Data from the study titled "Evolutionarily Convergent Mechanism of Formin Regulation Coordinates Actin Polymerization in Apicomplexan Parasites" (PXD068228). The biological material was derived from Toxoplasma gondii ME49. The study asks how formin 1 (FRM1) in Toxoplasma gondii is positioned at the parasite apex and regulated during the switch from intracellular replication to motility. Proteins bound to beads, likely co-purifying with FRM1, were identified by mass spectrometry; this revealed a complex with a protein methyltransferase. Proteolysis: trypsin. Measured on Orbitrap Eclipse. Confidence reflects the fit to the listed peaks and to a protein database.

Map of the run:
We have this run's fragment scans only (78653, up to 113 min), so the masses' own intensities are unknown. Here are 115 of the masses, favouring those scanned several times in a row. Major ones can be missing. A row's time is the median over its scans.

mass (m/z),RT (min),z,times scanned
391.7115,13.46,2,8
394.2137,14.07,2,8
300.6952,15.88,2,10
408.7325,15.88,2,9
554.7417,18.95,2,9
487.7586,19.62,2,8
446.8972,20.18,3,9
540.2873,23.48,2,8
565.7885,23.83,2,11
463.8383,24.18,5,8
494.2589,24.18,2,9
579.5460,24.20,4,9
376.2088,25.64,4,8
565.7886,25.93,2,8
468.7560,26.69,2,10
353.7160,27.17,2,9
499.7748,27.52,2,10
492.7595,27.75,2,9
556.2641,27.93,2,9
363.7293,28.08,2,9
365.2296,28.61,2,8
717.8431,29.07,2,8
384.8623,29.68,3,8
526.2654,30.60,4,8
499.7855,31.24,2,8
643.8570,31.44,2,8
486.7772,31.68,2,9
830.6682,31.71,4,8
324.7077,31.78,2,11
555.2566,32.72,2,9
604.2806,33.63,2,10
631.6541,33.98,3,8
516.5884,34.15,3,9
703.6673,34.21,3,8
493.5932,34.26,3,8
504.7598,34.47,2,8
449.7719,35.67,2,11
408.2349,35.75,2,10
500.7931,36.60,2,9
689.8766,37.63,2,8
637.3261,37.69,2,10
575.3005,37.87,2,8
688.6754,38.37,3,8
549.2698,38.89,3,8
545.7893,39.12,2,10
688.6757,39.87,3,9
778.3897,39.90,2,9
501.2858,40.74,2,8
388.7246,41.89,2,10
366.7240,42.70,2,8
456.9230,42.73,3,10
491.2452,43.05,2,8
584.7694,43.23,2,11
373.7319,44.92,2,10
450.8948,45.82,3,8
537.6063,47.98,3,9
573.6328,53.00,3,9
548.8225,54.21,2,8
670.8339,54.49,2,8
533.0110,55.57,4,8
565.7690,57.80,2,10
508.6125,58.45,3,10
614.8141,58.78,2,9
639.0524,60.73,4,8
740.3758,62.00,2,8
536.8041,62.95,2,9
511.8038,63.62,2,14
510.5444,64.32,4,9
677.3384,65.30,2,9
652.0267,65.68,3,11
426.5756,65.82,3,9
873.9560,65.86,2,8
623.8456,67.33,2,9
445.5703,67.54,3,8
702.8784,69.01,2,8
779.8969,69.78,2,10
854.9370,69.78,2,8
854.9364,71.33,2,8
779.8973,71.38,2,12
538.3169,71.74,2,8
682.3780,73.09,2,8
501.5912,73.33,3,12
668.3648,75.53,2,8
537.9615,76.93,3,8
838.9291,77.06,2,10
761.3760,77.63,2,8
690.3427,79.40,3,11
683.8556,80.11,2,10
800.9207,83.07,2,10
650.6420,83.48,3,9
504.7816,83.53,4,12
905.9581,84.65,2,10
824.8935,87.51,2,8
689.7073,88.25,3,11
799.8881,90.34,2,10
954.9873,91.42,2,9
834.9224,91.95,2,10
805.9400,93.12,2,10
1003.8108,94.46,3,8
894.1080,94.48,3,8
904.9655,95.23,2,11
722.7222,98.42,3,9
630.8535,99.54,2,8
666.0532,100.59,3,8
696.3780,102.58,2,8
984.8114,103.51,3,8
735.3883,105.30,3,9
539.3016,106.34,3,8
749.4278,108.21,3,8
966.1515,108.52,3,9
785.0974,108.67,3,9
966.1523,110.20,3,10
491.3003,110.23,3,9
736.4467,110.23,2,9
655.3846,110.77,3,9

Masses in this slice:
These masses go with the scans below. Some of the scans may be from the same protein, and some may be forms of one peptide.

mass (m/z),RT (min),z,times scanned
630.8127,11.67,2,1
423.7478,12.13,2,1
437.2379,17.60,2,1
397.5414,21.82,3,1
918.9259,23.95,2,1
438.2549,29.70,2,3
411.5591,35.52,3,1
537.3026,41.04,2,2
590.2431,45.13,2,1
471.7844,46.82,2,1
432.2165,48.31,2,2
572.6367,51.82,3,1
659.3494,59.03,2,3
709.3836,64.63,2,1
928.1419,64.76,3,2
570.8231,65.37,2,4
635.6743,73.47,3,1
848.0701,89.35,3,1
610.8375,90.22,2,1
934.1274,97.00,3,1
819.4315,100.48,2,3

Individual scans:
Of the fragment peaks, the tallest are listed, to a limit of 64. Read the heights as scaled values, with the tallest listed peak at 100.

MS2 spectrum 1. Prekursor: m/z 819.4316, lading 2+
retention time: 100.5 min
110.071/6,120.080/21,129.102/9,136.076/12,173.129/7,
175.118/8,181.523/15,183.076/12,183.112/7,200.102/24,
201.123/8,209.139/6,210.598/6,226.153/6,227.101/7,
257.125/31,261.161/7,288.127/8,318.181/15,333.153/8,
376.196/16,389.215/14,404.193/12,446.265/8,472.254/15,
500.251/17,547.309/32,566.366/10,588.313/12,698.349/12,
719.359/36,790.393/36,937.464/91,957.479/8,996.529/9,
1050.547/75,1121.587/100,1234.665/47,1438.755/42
Candidates:
1. AQGFLALFAGDTGEIK 99%
Fragment assignments: {"120.080": "immonium F", "129.102": "y1-H2O", "183.076": "b2-NH3", "200.102": "b2", "257.125": "b3", "261.161": "int. FL", "318.181": "int. GFL", "333.153": "int. QGF", "376.196": "a4", "404.193": "b4", "446.265": "y4", "500.251": "b5-NH3", "547.309": "y5", "588.313": "b6", "719.359": "y7", "790.393": "y8", "937.464": "y9", "1050.547": "y10", "1121.587": "y11", "1234.665": "y12", "1438.755": "y14"}

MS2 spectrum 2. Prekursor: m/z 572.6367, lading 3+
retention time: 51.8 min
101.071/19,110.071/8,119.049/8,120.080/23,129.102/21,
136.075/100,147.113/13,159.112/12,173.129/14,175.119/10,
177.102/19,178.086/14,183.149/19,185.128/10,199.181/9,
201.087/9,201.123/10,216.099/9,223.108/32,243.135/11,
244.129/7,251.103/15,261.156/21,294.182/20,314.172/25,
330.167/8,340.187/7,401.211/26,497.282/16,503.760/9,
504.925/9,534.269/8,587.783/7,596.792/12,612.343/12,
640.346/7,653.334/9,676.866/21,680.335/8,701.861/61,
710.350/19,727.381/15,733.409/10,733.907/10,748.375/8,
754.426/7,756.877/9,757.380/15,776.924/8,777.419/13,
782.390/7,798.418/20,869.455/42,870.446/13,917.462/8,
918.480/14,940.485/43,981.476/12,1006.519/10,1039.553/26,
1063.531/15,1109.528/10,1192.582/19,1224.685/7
Candidates:
1. YSIEALVADKEHVNK 99%
Fragment assignments: {"110.071": "immonium H", "129.102": "y1-H2O", "136.075": "immonium Y", "147.113": "y1", "223.108": "a2", "244.129": "y2-NH3", "251.103": "b2", "261.156": "y2", "314.172": "int. IEA", "330.167": "int. SIE", "497.282": "y4", "612.343": "y11++", "676.866": "y12++", "733.409": "y13++", "733.907": "y13++ isotope", "754.426": "y6", "776.924": "y14++", "777.419": "y14++ isotope", "869.455": "y7", "940.485": "y8", "1039.553": "y9"}

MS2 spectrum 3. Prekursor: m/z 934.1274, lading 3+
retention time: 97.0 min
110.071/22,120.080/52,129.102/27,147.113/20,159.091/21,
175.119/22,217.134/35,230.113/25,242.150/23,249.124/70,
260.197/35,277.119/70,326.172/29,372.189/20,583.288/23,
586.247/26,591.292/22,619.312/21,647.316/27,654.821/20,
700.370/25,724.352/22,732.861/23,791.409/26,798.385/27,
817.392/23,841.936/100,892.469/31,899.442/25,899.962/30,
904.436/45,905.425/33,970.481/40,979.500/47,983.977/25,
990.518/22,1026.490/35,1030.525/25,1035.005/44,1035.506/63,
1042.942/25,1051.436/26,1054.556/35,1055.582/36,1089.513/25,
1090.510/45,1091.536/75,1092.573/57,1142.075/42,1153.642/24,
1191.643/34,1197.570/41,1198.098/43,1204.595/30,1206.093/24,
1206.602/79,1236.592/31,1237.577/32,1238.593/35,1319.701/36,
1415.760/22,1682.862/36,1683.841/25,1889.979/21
Candidates:
1. EFLQTLEAADPEHQVLSTSTLDDLK 90%
Fragment assignments: {"110.071": "immonium H", "120.080": "immonium F", "129.102": "y1-H2O", "147.113": "y1", "230.113": "int. QT", "242.150": "int. LQ", "249.124": "a2", "260.197": "y2", "277.119": "b2", "372.189": "b3-H2O", "591.292": "int. PEHQV", "619.312": "b5", "791.409": "y7", "841.936": "y15++", "892.469": "y8", "899.442": "y16++", "970.481": "y18++", "979.500": "y9", "1026.490": "y19-NH3++", "1035.005": "y19++", "1035.506": "y19++ isotope", "1090.510": "b20-H2O++", "1091.536": "y20++", "1092.573": "y10", "1142.075": "y21++", "1191.643": "y11", "1197.570": "b11-H2O", "1204.595": "b22-H2O++", "1206.093": "y22++", "1319.701": "y12", "1682.862": "y15"}

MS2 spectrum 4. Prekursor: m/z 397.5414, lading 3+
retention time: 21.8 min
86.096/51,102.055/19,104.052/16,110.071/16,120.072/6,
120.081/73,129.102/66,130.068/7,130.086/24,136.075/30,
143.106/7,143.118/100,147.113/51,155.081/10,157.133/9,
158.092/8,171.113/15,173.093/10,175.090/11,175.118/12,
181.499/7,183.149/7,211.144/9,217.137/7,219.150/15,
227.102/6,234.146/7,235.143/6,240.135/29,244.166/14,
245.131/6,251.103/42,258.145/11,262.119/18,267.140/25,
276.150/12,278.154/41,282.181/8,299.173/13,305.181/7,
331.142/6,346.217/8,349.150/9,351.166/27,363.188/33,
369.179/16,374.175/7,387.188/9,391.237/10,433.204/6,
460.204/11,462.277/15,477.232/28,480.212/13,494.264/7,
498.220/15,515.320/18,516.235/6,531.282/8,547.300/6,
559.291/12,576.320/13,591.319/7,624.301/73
Candidates:
1. EKEEVNALMK 99%
Fragment assignments: {"86.096": "immonium L/I", "102.055": "a1", "104.052": "immonium M", "129.102": "y1-H2O", "130.086": "y1-NH3", "147.113": "y1", "240.135": "b2-H2O", "258.145": "b2", "278.154": "y2", "299.173": "int. NAL", "369.179": "b3-H2O", "387.188": "b3", "391.237": "y3", "462.277": "y4", "498.220": "b4-H2O", "516.235": "b4", "531.282": "y9++", "559.291": "y5-NH3", "576.320": "y5"}

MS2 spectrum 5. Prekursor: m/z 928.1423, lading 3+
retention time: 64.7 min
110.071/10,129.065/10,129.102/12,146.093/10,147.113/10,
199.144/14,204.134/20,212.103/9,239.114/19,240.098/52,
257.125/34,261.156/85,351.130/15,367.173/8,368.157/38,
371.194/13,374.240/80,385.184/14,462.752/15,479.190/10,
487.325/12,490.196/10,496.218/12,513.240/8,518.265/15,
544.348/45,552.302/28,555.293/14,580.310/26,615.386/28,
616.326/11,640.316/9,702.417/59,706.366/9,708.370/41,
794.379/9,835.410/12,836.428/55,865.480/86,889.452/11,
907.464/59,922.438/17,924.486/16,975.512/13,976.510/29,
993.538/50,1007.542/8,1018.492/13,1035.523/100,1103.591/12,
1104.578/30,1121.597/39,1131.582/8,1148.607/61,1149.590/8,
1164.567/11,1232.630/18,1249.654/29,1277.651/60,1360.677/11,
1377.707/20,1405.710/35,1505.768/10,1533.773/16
Candidates:
1. LSELHQQAQLEQQQQQYSAGILGGK 99%
Fragment assignments: {"110.071": "immonium H", "129.065": "int. AG", "129.102": "y1-H2O", "147.113": "y1", "204.134": "y2", "257.125": "int. QQ", "261.156": "y3", "371.194": "int. QLE", "374.240": "y4", "385.184": "int. QQQ", "487.325": "y5", "513.240": "int. QQQQ", "518.265": "b9++", "544.348": "y6", "552.302": "y11-H2O++", "580.310": "b5", "615.386": "y7", "616.326": "y12-H2O++", "702.417": "y8", "708.370": "b6", "836.428": "b7", "865.480": "y9", "889.452": "b8-H2O", "907.464": "b8", "976.510": "y10-NH3", "993.538": "y10", "1018.492": "b9-NH3", "1035.523": "b9", "1103.591": "y11-H2O", "1104.578": "y11-NH3", "1121.597": "y11", "1131.582": "b10-NH3", "1148.607": "b10", "1232.630": "y12-NH3", "1249.654": "y12", "1277.651": "b11", "1360.677": "y13-NH3", "1377.707": "y13", "1405.710": "b12", "1505.768": "y14", "1533.773": "b13"}

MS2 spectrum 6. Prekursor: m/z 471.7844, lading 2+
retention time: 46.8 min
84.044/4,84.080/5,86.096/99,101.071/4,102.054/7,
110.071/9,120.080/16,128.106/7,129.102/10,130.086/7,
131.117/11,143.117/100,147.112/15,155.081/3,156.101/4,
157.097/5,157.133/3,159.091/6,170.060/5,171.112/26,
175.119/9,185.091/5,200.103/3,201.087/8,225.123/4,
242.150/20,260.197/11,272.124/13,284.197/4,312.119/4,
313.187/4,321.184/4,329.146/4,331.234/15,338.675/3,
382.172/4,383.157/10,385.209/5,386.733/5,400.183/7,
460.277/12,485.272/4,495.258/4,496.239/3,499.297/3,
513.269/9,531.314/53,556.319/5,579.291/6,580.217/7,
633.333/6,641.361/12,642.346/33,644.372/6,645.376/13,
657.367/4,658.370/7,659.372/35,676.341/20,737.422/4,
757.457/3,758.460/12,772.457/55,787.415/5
Candidates:
1. GILQAEALK 99%
Fragment assignments: {"84.044": "immonium E-H2O", "84.080": "immonium K-NH3", "86.096": "immonium L/I", "101.071": "immonium Q", "102.054": "immonium E", "129.102": "y1-H2O", "130.086": "y1-NH3", "143.117": "a2", "147.112": "y1", "171.112": "b2", "200.103": "int. QA", "201.087": "int. AE", "242.150": "int. LQ", "260.197": "y2", "272.124": "int. AEA", "284.197": "b3", "313.187": "int. LQA", "321.184": "y6-H2O++", "329.146": "int. QAE", "331.234": "y3", "385.209": "int. AEAL", "386.733": "y7++", "400.183": "int. QAEA", "460.277": "y4", "531.314": "y5", "641.361": "y6-H2O", "642.346": "y6-NH3", "659.372": "y6", "772.457": "y7"}

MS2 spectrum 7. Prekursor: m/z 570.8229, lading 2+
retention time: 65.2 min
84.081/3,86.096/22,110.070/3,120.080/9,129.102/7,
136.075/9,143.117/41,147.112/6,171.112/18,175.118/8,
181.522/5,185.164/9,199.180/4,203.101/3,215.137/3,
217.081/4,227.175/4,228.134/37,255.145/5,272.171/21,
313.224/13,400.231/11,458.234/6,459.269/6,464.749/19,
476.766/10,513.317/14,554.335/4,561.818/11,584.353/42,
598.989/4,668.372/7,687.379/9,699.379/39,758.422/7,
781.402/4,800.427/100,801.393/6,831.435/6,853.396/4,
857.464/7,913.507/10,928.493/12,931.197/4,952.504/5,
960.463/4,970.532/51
Candidates:
1. GLGLTDALQPR 99%
Fragment assignments: {"86.096": "immonium L/I", "143.117": "a2", "171.112": "b2", "175.118": "y1", "215.137": "int. LT", "217.081": "int. TD", "228.134": "b3", "255.145": "y2-NH3", "272.171": "y2", "400.231": "y3", "476.766": "y9-H2O++", "513.317": "y4", "561.818": "p-H2O++", "584.353": "y5", "699.379": "y6", "800.427": "y7", "913.507": "y8", "970.532": "y9"}

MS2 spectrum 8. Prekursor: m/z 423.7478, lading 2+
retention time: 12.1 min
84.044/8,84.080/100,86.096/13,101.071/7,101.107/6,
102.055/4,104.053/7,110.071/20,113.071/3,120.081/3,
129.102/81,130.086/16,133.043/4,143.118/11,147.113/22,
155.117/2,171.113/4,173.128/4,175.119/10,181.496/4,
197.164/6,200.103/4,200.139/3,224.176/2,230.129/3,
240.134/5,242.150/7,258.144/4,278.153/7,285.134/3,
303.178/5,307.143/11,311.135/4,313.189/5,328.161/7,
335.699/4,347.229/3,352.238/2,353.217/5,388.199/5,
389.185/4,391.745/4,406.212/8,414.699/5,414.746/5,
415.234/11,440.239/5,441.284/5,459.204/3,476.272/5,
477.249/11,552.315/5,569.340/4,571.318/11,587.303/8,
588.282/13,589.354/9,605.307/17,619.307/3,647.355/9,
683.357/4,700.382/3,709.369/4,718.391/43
Candidates:
1. KAAGLVC[+57.0215]K 99%
Fragment assignments: {"84.080": "immonium K-NH3", "86.096": "immonium L/I", "101.107": "a1", "129.102": "y1-H2O", "130.086": "y1-NH3", "133.043": "immonium C(cam)", "147.113": "y1", "200.103": "int. AAG", "200.139": "b2", "242.150": "int. AGL", "307.143": "y2", "313.189": "int. AAGL", "388.199": "y3-H2O", "389.185": "y3-NH3", "406.212": "y3", "414.746": "p-H2O++", "415.234": "p-NH3++", "441.284": "b5", "647.355": "y6", "683.357": "b7-NH3", "700.382": "b7", "718.391": "y7"}

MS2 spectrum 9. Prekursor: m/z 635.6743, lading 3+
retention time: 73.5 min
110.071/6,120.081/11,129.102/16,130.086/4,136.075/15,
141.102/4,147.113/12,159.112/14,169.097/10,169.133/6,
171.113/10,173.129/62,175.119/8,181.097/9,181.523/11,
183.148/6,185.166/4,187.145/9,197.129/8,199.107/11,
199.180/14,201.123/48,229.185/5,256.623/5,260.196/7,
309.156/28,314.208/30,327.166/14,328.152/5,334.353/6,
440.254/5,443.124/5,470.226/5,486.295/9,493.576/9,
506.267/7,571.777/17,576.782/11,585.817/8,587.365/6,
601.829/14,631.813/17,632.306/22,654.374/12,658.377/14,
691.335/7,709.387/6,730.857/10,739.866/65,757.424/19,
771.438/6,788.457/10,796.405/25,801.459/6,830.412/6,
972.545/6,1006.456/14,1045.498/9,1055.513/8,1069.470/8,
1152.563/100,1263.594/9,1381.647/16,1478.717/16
Candidates:
1. SLIIPTQPYEEKDMLK 99%
Fragment assignments: {"129.102": "y1-H2O", "130.086": "y1-NH3", "136.075": "immonium Y", "147.113": "y1", "171.113": "int. PT-CO", "173.129": "a2", "181.097": "int. PT-H2O", "199.107": "int. PT", "201.123": "b2", "260.196": "y2", "309.156": "int. PTQ-H2O", "314.208": "b3", "327.166": "int. PTQ", "506.267": "y4", "576.782": "y9++", "631.813": "y10-H2O++", "632.306": "y10-NH3++", "691.335": "y11++", "730.857": "y12-H2O++", "739.866": "y12++", "796.405": "y13++", "1055.513": "y8", "1152.563": "y9", "1263.594": "y10-NH3", "1381.647": "y11", "1478.717": "y12"}

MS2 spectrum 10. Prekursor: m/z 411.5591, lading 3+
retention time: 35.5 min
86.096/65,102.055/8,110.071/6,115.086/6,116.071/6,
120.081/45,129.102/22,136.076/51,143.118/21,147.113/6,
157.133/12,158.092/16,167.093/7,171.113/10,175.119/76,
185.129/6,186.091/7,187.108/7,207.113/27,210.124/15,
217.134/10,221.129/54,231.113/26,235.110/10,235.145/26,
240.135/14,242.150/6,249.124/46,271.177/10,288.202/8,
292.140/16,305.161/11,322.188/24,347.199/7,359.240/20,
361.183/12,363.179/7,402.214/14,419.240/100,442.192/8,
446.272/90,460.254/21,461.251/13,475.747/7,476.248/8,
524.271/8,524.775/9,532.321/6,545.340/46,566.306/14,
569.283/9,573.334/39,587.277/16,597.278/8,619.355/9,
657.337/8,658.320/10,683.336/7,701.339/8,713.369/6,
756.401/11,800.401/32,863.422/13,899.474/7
Candidates:
1. LQKDESLPFR 99%
Fragment assignments: {"86.096": "immonium L/I", "102.055": "immonium E", "120.081": "immonium F", "158.092": "y1-NH3", "175.119": "y1", "210.124": "y3++", "242.150": "b2", "305.161": "y2-NH3", "322.188": "y2", "402.214": "y3-NH3", "419.240": "y3", "532.321": "y4", "619.355": "y5", "683.336": "b6-H2O", "701.339": "b6", "863.422": "y7"}

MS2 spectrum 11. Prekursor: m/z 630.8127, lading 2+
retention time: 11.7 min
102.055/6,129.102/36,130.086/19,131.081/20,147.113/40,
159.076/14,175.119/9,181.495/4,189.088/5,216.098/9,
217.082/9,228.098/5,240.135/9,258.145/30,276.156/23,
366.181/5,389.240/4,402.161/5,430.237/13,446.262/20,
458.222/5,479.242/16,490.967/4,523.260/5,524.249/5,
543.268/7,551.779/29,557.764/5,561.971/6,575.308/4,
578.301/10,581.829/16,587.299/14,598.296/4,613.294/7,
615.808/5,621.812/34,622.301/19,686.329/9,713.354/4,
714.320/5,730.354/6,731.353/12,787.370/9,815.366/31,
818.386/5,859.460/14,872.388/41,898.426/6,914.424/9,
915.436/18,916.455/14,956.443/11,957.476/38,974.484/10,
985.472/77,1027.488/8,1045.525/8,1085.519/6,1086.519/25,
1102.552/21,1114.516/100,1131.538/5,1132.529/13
Candidates:
1. SAGADRQEGLEK 99%
Fragment assignments: {"102.055": "immonium E", "129.102": "y1-H2O", "130.086": "y1-NH3", "131.081": "a2", "147.113": "y1", "159.076": "b2", "216.098": "b3", "258.145": "y2-H2O", "276.156": "y2", "389.240": "y3", "402.161": "b5", "430.237": "y7++", "446.262": "y4", "543.268": "y10-NH3++", "551.779": "y10++", "557.764": "b11++", "575.308": "y5", "587.299": "y11++", "621.812": "p-H2O++", "622.301": "p-NH3++", "686.329": "b7", "787.370": "a8", "815.366": "b8", "859.460": "y7", "872.388": "b9", "957.476": "a10", "974.484": "y8", "985.472": "b10", "1045.525": "y9", "1085.519": "y10-NH3", "1086.519": "a11", "1102.552": "y10", "1114.516": "b11"}

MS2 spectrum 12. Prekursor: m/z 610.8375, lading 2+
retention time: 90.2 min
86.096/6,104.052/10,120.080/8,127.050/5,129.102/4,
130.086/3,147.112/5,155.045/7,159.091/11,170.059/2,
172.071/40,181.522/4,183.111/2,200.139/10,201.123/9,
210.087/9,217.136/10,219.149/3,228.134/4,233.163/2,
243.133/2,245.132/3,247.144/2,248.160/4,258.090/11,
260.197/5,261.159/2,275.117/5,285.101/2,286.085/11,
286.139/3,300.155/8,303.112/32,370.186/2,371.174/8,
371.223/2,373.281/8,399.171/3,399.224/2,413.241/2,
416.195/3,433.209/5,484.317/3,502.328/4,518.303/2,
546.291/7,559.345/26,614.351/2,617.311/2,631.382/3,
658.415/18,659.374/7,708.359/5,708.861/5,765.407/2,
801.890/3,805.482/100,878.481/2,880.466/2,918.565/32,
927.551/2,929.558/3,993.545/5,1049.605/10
Candidates:
1. GNMIFVGELLK 99%
Fragment assignments: {"86.096": "immonium L/I", "104.052": "immonium M", "120.080": "immonium F", "129.102": "y1-H2O", "130.086": "y1-NH3", "147.112": "y1", "155.045": "b2-NH3", "172.071": "b2", "217.136": "int. MI-CO", "219.149": "int. FV-CO", "233.163": "int. IF-CO", "243.133": "int. EL", "245.132": "int. MI", "247.144": "int. FV", "260.197": "y2", "261.159": "int. IF", "275.117": "a3", "285.101": "b3-H2O", "286.085": "b3-NH3", "286.139": "int. VGE", "300.155": "int. GEL", "303.112": "b3", "373.281": "y3", "399.171": "b4-NH3", "399.224": "int. VGEL", "413.241": "int. GELL", "416.195": "b4", "433.209": "int. FVGE", "484.317": "y4-H2O", "502.328": "y4", "559.345": "y5", "658.415": "y6", "805.482": "y7", "918.565": "y8", "1049.605": "y9"}

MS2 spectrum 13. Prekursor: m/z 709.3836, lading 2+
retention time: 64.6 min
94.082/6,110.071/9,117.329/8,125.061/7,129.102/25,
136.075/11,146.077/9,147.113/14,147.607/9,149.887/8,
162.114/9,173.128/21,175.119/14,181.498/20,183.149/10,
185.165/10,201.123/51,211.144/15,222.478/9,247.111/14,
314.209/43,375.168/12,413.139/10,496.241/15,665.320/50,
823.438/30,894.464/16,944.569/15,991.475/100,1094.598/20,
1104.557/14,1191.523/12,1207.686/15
Relative to scan 9, this peptide measures about 487.25 Da lighter. Shared peaks include that scan's b2, b3 and y1. Moved by the same mass, divided by the ion's charge: that scan's y9 to 665.320 (y5 here), y12 to 991.475 (y8 here), y12++ to 496.241 (y8++ here).
Candidates:
1. SLIIPTQPYEEK 90%
Fragment assignments: {"129.102": "y1-H2O", "136.075": "immonium Y", "147.113": "y1", "173.128": "a2", "183.149": "int. IP-CO", "201.123": "b2", "211.144": "int. IP", "314.209": "b3", "496.241": "y8++", "665.320": "y5", "991.475": "y8", "1104.557": "y9"}

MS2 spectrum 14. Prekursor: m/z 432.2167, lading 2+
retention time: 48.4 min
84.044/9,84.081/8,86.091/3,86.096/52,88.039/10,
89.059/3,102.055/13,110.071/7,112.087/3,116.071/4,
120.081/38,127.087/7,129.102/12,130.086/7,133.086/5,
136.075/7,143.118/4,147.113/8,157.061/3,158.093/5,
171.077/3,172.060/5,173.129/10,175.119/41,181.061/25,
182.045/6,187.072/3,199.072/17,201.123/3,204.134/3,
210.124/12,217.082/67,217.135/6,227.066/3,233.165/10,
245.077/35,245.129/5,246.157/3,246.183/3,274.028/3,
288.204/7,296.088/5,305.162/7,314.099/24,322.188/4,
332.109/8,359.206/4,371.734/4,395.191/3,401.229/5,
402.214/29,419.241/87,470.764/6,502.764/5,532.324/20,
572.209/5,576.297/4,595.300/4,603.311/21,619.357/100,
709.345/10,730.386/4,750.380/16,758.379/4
Against scan 10, the neutral mass is about 369.24 Da lighter. Recurring here: that scan's y1, y2, y3, y4 and y5. Shifted by that mass: scan 10's b6 to 332.109 (b3 here).
Candidates:
1. DESLPFR 99%
Fragment assignments: {"84.044": "immonium E-H2O", "86.096": "immonium L/I", "88.039": "a1", "102.055": "immonium E", "112.087": "immonium R-NH3", "120.081": "immonium F", "158.093": "y1-NH3", "173.129": "int. SL-CO", "175.119": "y1", "201.123": "int. SL", "217.082": "a2", "217.135": "int. PF-CO", "227.066": "b2-H2O", "245.077": "b2", "245.129": "int. PF", "305.162": "y2-NH3", "314.099": "b3-H2O", "322.188": "y2", "332.109": "b3", "401.229": "y3-H2O", "402.214": "y3-NH3", "419.241": "y3", "532.324": "y4", "619.357": "y5", "730.386": "y6-H2O"}

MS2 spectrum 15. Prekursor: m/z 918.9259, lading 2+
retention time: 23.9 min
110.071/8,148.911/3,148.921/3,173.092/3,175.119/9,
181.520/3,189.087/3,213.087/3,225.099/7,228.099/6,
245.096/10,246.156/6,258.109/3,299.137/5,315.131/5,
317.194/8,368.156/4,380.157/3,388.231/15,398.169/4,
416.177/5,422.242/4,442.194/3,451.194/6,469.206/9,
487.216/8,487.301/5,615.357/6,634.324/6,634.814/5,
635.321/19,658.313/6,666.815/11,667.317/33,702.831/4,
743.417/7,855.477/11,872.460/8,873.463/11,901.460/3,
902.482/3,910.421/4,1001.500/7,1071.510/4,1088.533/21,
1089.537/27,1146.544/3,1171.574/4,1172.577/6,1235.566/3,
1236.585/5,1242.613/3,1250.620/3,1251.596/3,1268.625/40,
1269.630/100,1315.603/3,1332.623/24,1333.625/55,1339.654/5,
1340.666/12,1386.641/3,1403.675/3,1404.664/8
Candidates:
1. TSSGTAPM[+15.9949]SEEQQVAAAR 99%
Fragment assignments: {"175.119": "y1", "189.087": "b2", "246.156": "y2", "258.109": "b3-H2O", "315.131": "b4-H2O", "317.194": "y3", "388.231": "y4", "416.177": "b5-H2O", "487.216": "b6-H2O", "487.301": "y5", "615.357": "y6", "634.814": "y12-CH4SO++", "666.815": "y12++", "743.417": "y7", "872.460": "y8", "1001.500": "y9", "1071.510": "y10-NH3", "1088.533": "y10", "1089.537": "y10 isotope", "1171.574": "y11-CH4SO", "1235.566": "y11", "1268.625": "y12-CH4SO", "1315.603": "y12-NH3", "1332.623": "y12", "1339.654": "y13-CH4SO", "1386.641": "y13-NH3"}

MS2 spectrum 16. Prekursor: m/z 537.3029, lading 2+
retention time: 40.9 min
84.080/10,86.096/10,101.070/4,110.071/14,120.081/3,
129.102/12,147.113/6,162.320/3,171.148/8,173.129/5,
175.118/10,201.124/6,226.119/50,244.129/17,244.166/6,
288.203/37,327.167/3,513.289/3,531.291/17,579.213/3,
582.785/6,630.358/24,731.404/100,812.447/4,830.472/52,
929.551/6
Candidates:
1. GSVVTVQDIR 99%
Fragment assignments: {"86.096": "immonium L/I", "101.070": "immonium Q", "173.129": "int. VT-CO", "175.118": "y1", "201.124": "int. VT", "226.119": "b3-H2O", "244.129": "b3", "288.203": "y2", "531.291": "y4", "630.358": "y5", "731.404": "y6", "830.472": "y7"}

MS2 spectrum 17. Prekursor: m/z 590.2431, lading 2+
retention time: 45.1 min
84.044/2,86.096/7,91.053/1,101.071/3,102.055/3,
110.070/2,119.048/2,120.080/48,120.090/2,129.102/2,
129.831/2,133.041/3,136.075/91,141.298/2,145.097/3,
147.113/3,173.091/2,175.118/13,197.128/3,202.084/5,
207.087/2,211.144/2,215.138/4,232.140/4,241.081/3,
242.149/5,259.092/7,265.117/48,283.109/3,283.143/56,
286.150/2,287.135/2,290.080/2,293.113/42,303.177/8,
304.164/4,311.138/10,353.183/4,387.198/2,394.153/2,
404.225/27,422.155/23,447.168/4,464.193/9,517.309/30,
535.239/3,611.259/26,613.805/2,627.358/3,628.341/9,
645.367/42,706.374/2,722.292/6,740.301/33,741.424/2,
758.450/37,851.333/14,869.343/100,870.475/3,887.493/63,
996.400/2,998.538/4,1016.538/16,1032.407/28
Candidates:
1. FYEEFC[+57.0215]ER 99%
Fragment assignments: {"84.044": "immonium E-H2O", "102.055": "immonium E", "120.080": "immonium F", "133.041": "immonium C(cam)", "136.075": "immonium Y", "175.118": "y1", "241.081": "int. EE-H2O", "259.092": "int. EE", "265.117": "int. YE-CO", "283.143": "a2", "286.150": "y2-H2O", "287.135": "y2-NH3", "290.080": "int. C[+57.0215]E", "293.113": "int. YE", "304.164": "y2", "311.138": "b2", "422.155": "int. YEE", "447.168": "y3-NH3", "464.193": "y3", "611.259": "y4", "722.292": "y5-H2O", "740.301": "y5", "851.333": "y6-H2O", "869.343": "y6", "1032.407": "y7"}

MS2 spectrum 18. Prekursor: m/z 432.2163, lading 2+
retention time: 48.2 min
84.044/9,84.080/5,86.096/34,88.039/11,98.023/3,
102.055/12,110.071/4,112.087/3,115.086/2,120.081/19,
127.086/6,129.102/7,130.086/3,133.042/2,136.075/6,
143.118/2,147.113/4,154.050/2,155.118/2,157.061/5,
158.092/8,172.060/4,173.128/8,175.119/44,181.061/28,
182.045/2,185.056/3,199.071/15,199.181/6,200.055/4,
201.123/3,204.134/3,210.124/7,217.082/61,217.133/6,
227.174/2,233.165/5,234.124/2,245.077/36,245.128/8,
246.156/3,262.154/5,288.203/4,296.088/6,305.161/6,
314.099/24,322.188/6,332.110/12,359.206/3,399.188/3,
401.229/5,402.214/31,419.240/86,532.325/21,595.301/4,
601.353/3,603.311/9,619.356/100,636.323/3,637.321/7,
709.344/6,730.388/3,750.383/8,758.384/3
Same precursor as scan 14 and at about the same time. Recurring here: that scan's b2, b3, y1, y2, y3, y4 and y5.
Candidates:
1. DESLPFR 99%
Fragment assignments: {"84.044": "immonium E-H2O", "86.096": "immonium L/I", "88.039": "a1", "102.055": "immonium E", "112.087": "immonium R-NH3", "120.081": "immonium F", "158.092": "y1-NH3", "173.128": "int. SL-CO", "175.119": "y1", "201.123": "int. SL", "217.082": "a2", "217.133": "int. PF-CO", "245.077": "b2", "245.128": "int. PF", "305.161": "y2-NH3", "314.099": "b3-H2O", "322.188": "y2", "332.110": "b3", "401.229": "y3-H2O", "402.214": "y3-NH3", "419.240": "y3", "532.325": "y4", "619.356": "y5", "730.388": "y6-H2O"}

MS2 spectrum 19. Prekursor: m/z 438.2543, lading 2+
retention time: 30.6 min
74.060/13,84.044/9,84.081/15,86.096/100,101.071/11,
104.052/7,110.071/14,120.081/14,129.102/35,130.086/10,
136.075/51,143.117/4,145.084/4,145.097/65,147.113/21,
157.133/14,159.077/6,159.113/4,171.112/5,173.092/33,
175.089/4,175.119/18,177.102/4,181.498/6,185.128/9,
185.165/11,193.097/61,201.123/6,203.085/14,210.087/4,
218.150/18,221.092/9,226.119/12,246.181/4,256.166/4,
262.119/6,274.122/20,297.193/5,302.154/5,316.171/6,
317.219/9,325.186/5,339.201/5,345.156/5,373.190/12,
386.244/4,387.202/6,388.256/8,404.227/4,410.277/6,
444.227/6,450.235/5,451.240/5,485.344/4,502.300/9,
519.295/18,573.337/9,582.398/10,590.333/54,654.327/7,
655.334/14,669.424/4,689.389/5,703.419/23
Candidates:
1. TAIAMAVAK 99%
Fragment assignments: {"74.060": "a1", "84.081": "immonium K-NH3", "86.096": "immonium L/I", "104.052": "immonium M", "129.102": "y1-H2O", "130.086": "y1-NH3", "143.117": "int. AV-CO", "145.097": "a2", "147.113": "y1", "157.133": "int. AI-CO", "171.112": "int. AV", "173.092": "b2", "175.089": "int. AM-CO", "185.128": "int. AI", "201.123": "y2-NH3", "203.085": "int. AM", "218.150": "y2", "256.166": "int. AIA", "274.122": "int. AMA", "302.154": "int. MAV", "316.171": "int. IAM", "317.219": "y3", "339.201": "b4-H2O", "373.190": "int. AMAV", "388.256": "y4", "519.295": "y5", "590.333": "y6", "703.419": "y7"}

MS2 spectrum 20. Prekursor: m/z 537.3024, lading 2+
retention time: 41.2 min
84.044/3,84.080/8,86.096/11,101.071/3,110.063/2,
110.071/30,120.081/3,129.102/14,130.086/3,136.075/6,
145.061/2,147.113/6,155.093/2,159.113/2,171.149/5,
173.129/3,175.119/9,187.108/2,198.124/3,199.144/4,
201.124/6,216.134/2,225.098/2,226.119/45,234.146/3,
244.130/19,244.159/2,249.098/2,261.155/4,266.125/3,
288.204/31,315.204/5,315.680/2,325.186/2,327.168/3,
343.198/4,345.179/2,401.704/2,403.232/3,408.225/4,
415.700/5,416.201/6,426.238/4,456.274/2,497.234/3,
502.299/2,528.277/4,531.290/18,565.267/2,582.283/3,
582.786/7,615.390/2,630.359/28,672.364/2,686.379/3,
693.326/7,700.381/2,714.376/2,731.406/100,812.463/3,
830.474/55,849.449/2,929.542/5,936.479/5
The same precursor as scan 16 and at about the same time. Shared peaks include scan 16's b3, y1, y2, y4, y5, y6 and y7.
Candidates:
1. GSVVTVQDIR 99%
Fragment assignments: {"84.044": "immonium Q-NH3", "86.096": "immonium L/I", "101.071": "immonium Q", "145.061": "b2", "159.113": "int. SV-CO", "171.149": "int. VV-CO", "173.129": "int. VT-CO", "175.119": "y1", "187.108": "int. SV", "199.144": "int. VV", "201.124": "int. VT", "216.134": "a3", "226.119": "b3-H2O", "244.130": "b3", "288.204": "y2", "315.204": "a4", "315.680": "y5++", "325.186": "b4-H2O", "343.198": "b4", "403.232": "y3", "426.238": "b5-H2O", "456.274": "y8-H2O++", "531.290": "y4", "630.359": "y5", "714.376": "y6-NH3", "731.406": "y6", "812.463": "y7-H2O", "830.474": "y7", "929.542": "y8"}

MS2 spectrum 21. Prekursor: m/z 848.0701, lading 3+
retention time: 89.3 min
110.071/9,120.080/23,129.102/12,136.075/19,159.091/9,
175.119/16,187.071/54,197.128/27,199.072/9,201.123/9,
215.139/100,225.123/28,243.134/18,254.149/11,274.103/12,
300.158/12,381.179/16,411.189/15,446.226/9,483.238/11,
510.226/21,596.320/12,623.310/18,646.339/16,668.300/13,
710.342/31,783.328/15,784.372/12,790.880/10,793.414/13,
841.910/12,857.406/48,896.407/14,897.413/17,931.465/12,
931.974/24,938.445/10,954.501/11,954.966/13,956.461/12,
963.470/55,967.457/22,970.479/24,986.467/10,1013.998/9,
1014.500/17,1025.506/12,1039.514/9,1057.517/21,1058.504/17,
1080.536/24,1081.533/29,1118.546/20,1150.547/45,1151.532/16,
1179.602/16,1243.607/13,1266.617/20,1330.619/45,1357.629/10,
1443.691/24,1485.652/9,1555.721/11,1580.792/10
Candidates:
1. ELGESTPFTHISGSEIFSLEM[+15.9949]SK 99%
Fragment assignments: {"110.071": "immonium H", "120.080": "immonium F", "129.102": "y1-H2O", "187.071": "int. GE", "201.123": "int. IS", "215.139": "a2", "225.123": "b2-H2O", "243.134": "b2", "274.103": "int. GES", "300.158": "b3", "381.179": "y3", "411.189": "b4-H2O", "446.226": "y4-CH4SO", "483.238": "int. PFTH", "510.226": "y4", "596.320": "int. PFTHI", "623.310": "y5", "710.342": "y6", "790.880": "y14++", "793.414": "y7-CH4SO", "857.406": "y7", "954.966": "y17-NH3++", "963.470": "y17++", "970.479": "y8", "1013.998": "y18++", "1014.500": "y18++ isotope", "1057.517": "y19++", "1081.533": "b20++", "1118.546": "y21-CH4SO++", "1150.547": "y21++", "1179.602": "y11-CH4SO", "1243.607": "y11", "1330.619": "y12", "1443.691": "b14", "1580.792": "y14"}

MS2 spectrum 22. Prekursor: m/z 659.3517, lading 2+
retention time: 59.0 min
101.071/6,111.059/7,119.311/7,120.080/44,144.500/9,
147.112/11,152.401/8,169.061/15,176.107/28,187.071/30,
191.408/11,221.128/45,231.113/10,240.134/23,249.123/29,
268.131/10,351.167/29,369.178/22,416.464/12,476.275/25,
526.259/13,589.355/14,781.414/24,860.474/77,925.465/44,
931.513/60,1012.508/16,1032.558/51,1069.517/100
Candidates:
1. EGVTAGDVITIDK 99%
Fragment assignments: {"147.112": "y1", "169.061": "b2-H2O", "187.071": "b2", "268.131": "b3-H2O", "369.178": "b4-H2O", "476.275": "y4", "589.355": "y5", "860.474": "y8", "925.465": "b10-H2O", "931.513": "y9", "1032.558": "y10"}

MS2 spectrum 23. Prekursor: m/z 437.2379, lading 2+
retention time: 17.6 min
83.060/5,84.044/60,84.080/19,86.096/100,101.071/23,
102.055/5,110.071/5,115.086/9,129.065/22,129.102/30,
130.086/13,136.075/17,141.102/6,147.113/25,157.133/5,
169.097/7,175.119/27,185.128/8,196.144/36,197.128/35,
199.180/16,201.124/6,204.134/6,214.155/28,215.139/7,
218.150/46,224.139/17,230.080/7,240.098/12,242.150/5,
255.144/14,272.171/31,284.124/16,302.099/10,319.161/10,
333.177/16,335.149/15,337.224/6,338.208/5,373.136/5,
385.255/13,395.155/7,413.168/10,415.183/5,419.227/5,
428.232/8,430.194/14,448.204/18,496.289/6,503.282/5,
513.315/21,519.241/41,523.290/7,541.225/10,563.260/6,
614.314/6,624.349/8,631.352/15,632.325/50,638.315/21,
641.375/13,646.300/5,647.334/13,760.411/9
Candidates:
1. QILADDAK 99%
Fragment assignments: {"84.044": "immonium Q-NH3", "84.080": "immonium K-NH3", "86.096": "immonium L/I", "101.071": "a1", "129.102": "y1-H2O", "130.086": "y1-NH3", "147.113": "y1", "157.133": "int. LA-CO", "185.128": "int. LA", "201.124": "y2-NH3", "214.155": "a2", "218.150": "y2", "224.139": "b2-H2O", "242.150": "b2", "302.099": "int. ADD", "333.177": "y3", "337.224": "b3-H2O", "338.208": "b3-NH3", "373.136": "int. ADDA", "415.183": "int. LADD", "428.232": "p-H2O++", "430.194": "y4-H2O", "448.204": "y4", "519.241": "y5", "523.290": "b5-H2O", "614.314": "y6-H2O", "632.325": "y6", "638.315": "b6-H2O"}
Apparently also in the isolation window: PADEQQQQLPR (3+), giving b2 169.097, y1 175.119, y2 272.171, b3 284.124, y3 385.255, b4 413.168, y4 513.315, b5 541.225, y5 641.375

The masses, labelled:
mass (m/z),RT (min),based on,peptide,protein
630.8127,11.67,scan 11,SAGADRQEGLEK,RuvB-like helicase (A0A125YQV8)
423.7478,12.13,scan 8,KAAGLVC[+57.0215]K,RuvB-like helicase (A0A125YQV8)
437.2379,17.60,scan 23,QILADDAK,MIF4G domain-containing protein (S8GIM9)
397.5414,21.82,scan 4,EKEEVNALMK,MIF4G domain-containing protein (S8GIM9)
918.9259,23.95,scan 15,TSSGTAPM[+15.9949]SEEQQVAAAR,MIF4G domain-containing protein (S8GIM9)
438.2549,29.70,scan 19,TAIAMAVAK,RuvB-like helicase (A0A125YQV8)
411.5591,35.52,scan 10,LQKDESLPFR,MIF4G domain-containing protein (S8GIM9)
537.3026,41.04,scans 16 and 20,GSVVTVQDIR,RuvB-like helicase (A0A125YQV8)
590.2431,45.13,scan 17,FYEEFC[+57.0215]ER,MIF4G domain-containing protein (S8GIM9)
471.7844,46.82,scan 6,GILQAEALK,MIF4G domain-containing protein (S8GIM9)
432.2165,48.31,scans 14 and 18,DESLPFR,MIF4G domain-containing protein (S8GIM9)
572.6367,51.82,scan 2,YSIEALVADKEHVNK,MIF4G domain-containing protein (S8GIM9)
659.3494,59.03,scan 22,EGVTAGDVITIDK,RuvB-like helicase (A0A125YQV8)
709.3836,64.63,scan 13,SLIIPTQPYEEK,RuvB-like helicase (A0A125YQV8)
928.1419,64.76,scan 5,LSELHQQAQLEQQQQQYSAGILGGK,MIF4G domain-containing protein (S8GIM9)
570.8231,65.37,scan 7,GLGLTDALQPR,RuvB-like helicase (A0A125YQV8)
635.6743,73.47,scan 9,SLIIPTQPYEEKDMLK,RuvB-like helicase (A0A125YQV8)
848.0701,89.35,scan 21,ELGESTPFTHISGSEIFSLEM[+15.9949]SK,RuvB-like helicase (A0A125YQV8)
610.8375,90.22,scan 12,GNMIFVGELLK,MIF4G domain-containing protein (S8GIM9)
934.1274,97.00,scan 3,EFLQTLEAADPEHQVLSTSTLDDLK,MIF4G domain-containing protein (S8GIM9)
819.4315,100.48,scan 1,AQGFLALFAGDTGEIK,RuvB-like helicase (A0A125YQV8)

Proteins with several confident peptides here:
- Scans 1, 7, 8, 9, 11, 13, 16, 19, 20, 21 and 22: 10 peptides of RuvB-like helicase (TGME49_288860, A0A125YQV8). These scans cover residues 34-44, 58-65, 88-119, 193-205, 262-277, 362-377, 426-435 and 478-489 of its 508 residues.
- Scans 2, 3, 4, 5, 6, 10, 12, 14, 15, 17, 18 and 23: 11 peptides of MIF4G domain-containing protein (TGME49_269180, S8GIM9). These scans cover residues 2122-2131, 2160-2167, 2214-2224, 2282-2289, 2296-2305, 2335-2359, 2505-2522, 2561-2575, 2591-2599 and 2641-2665 of its 2668 residues.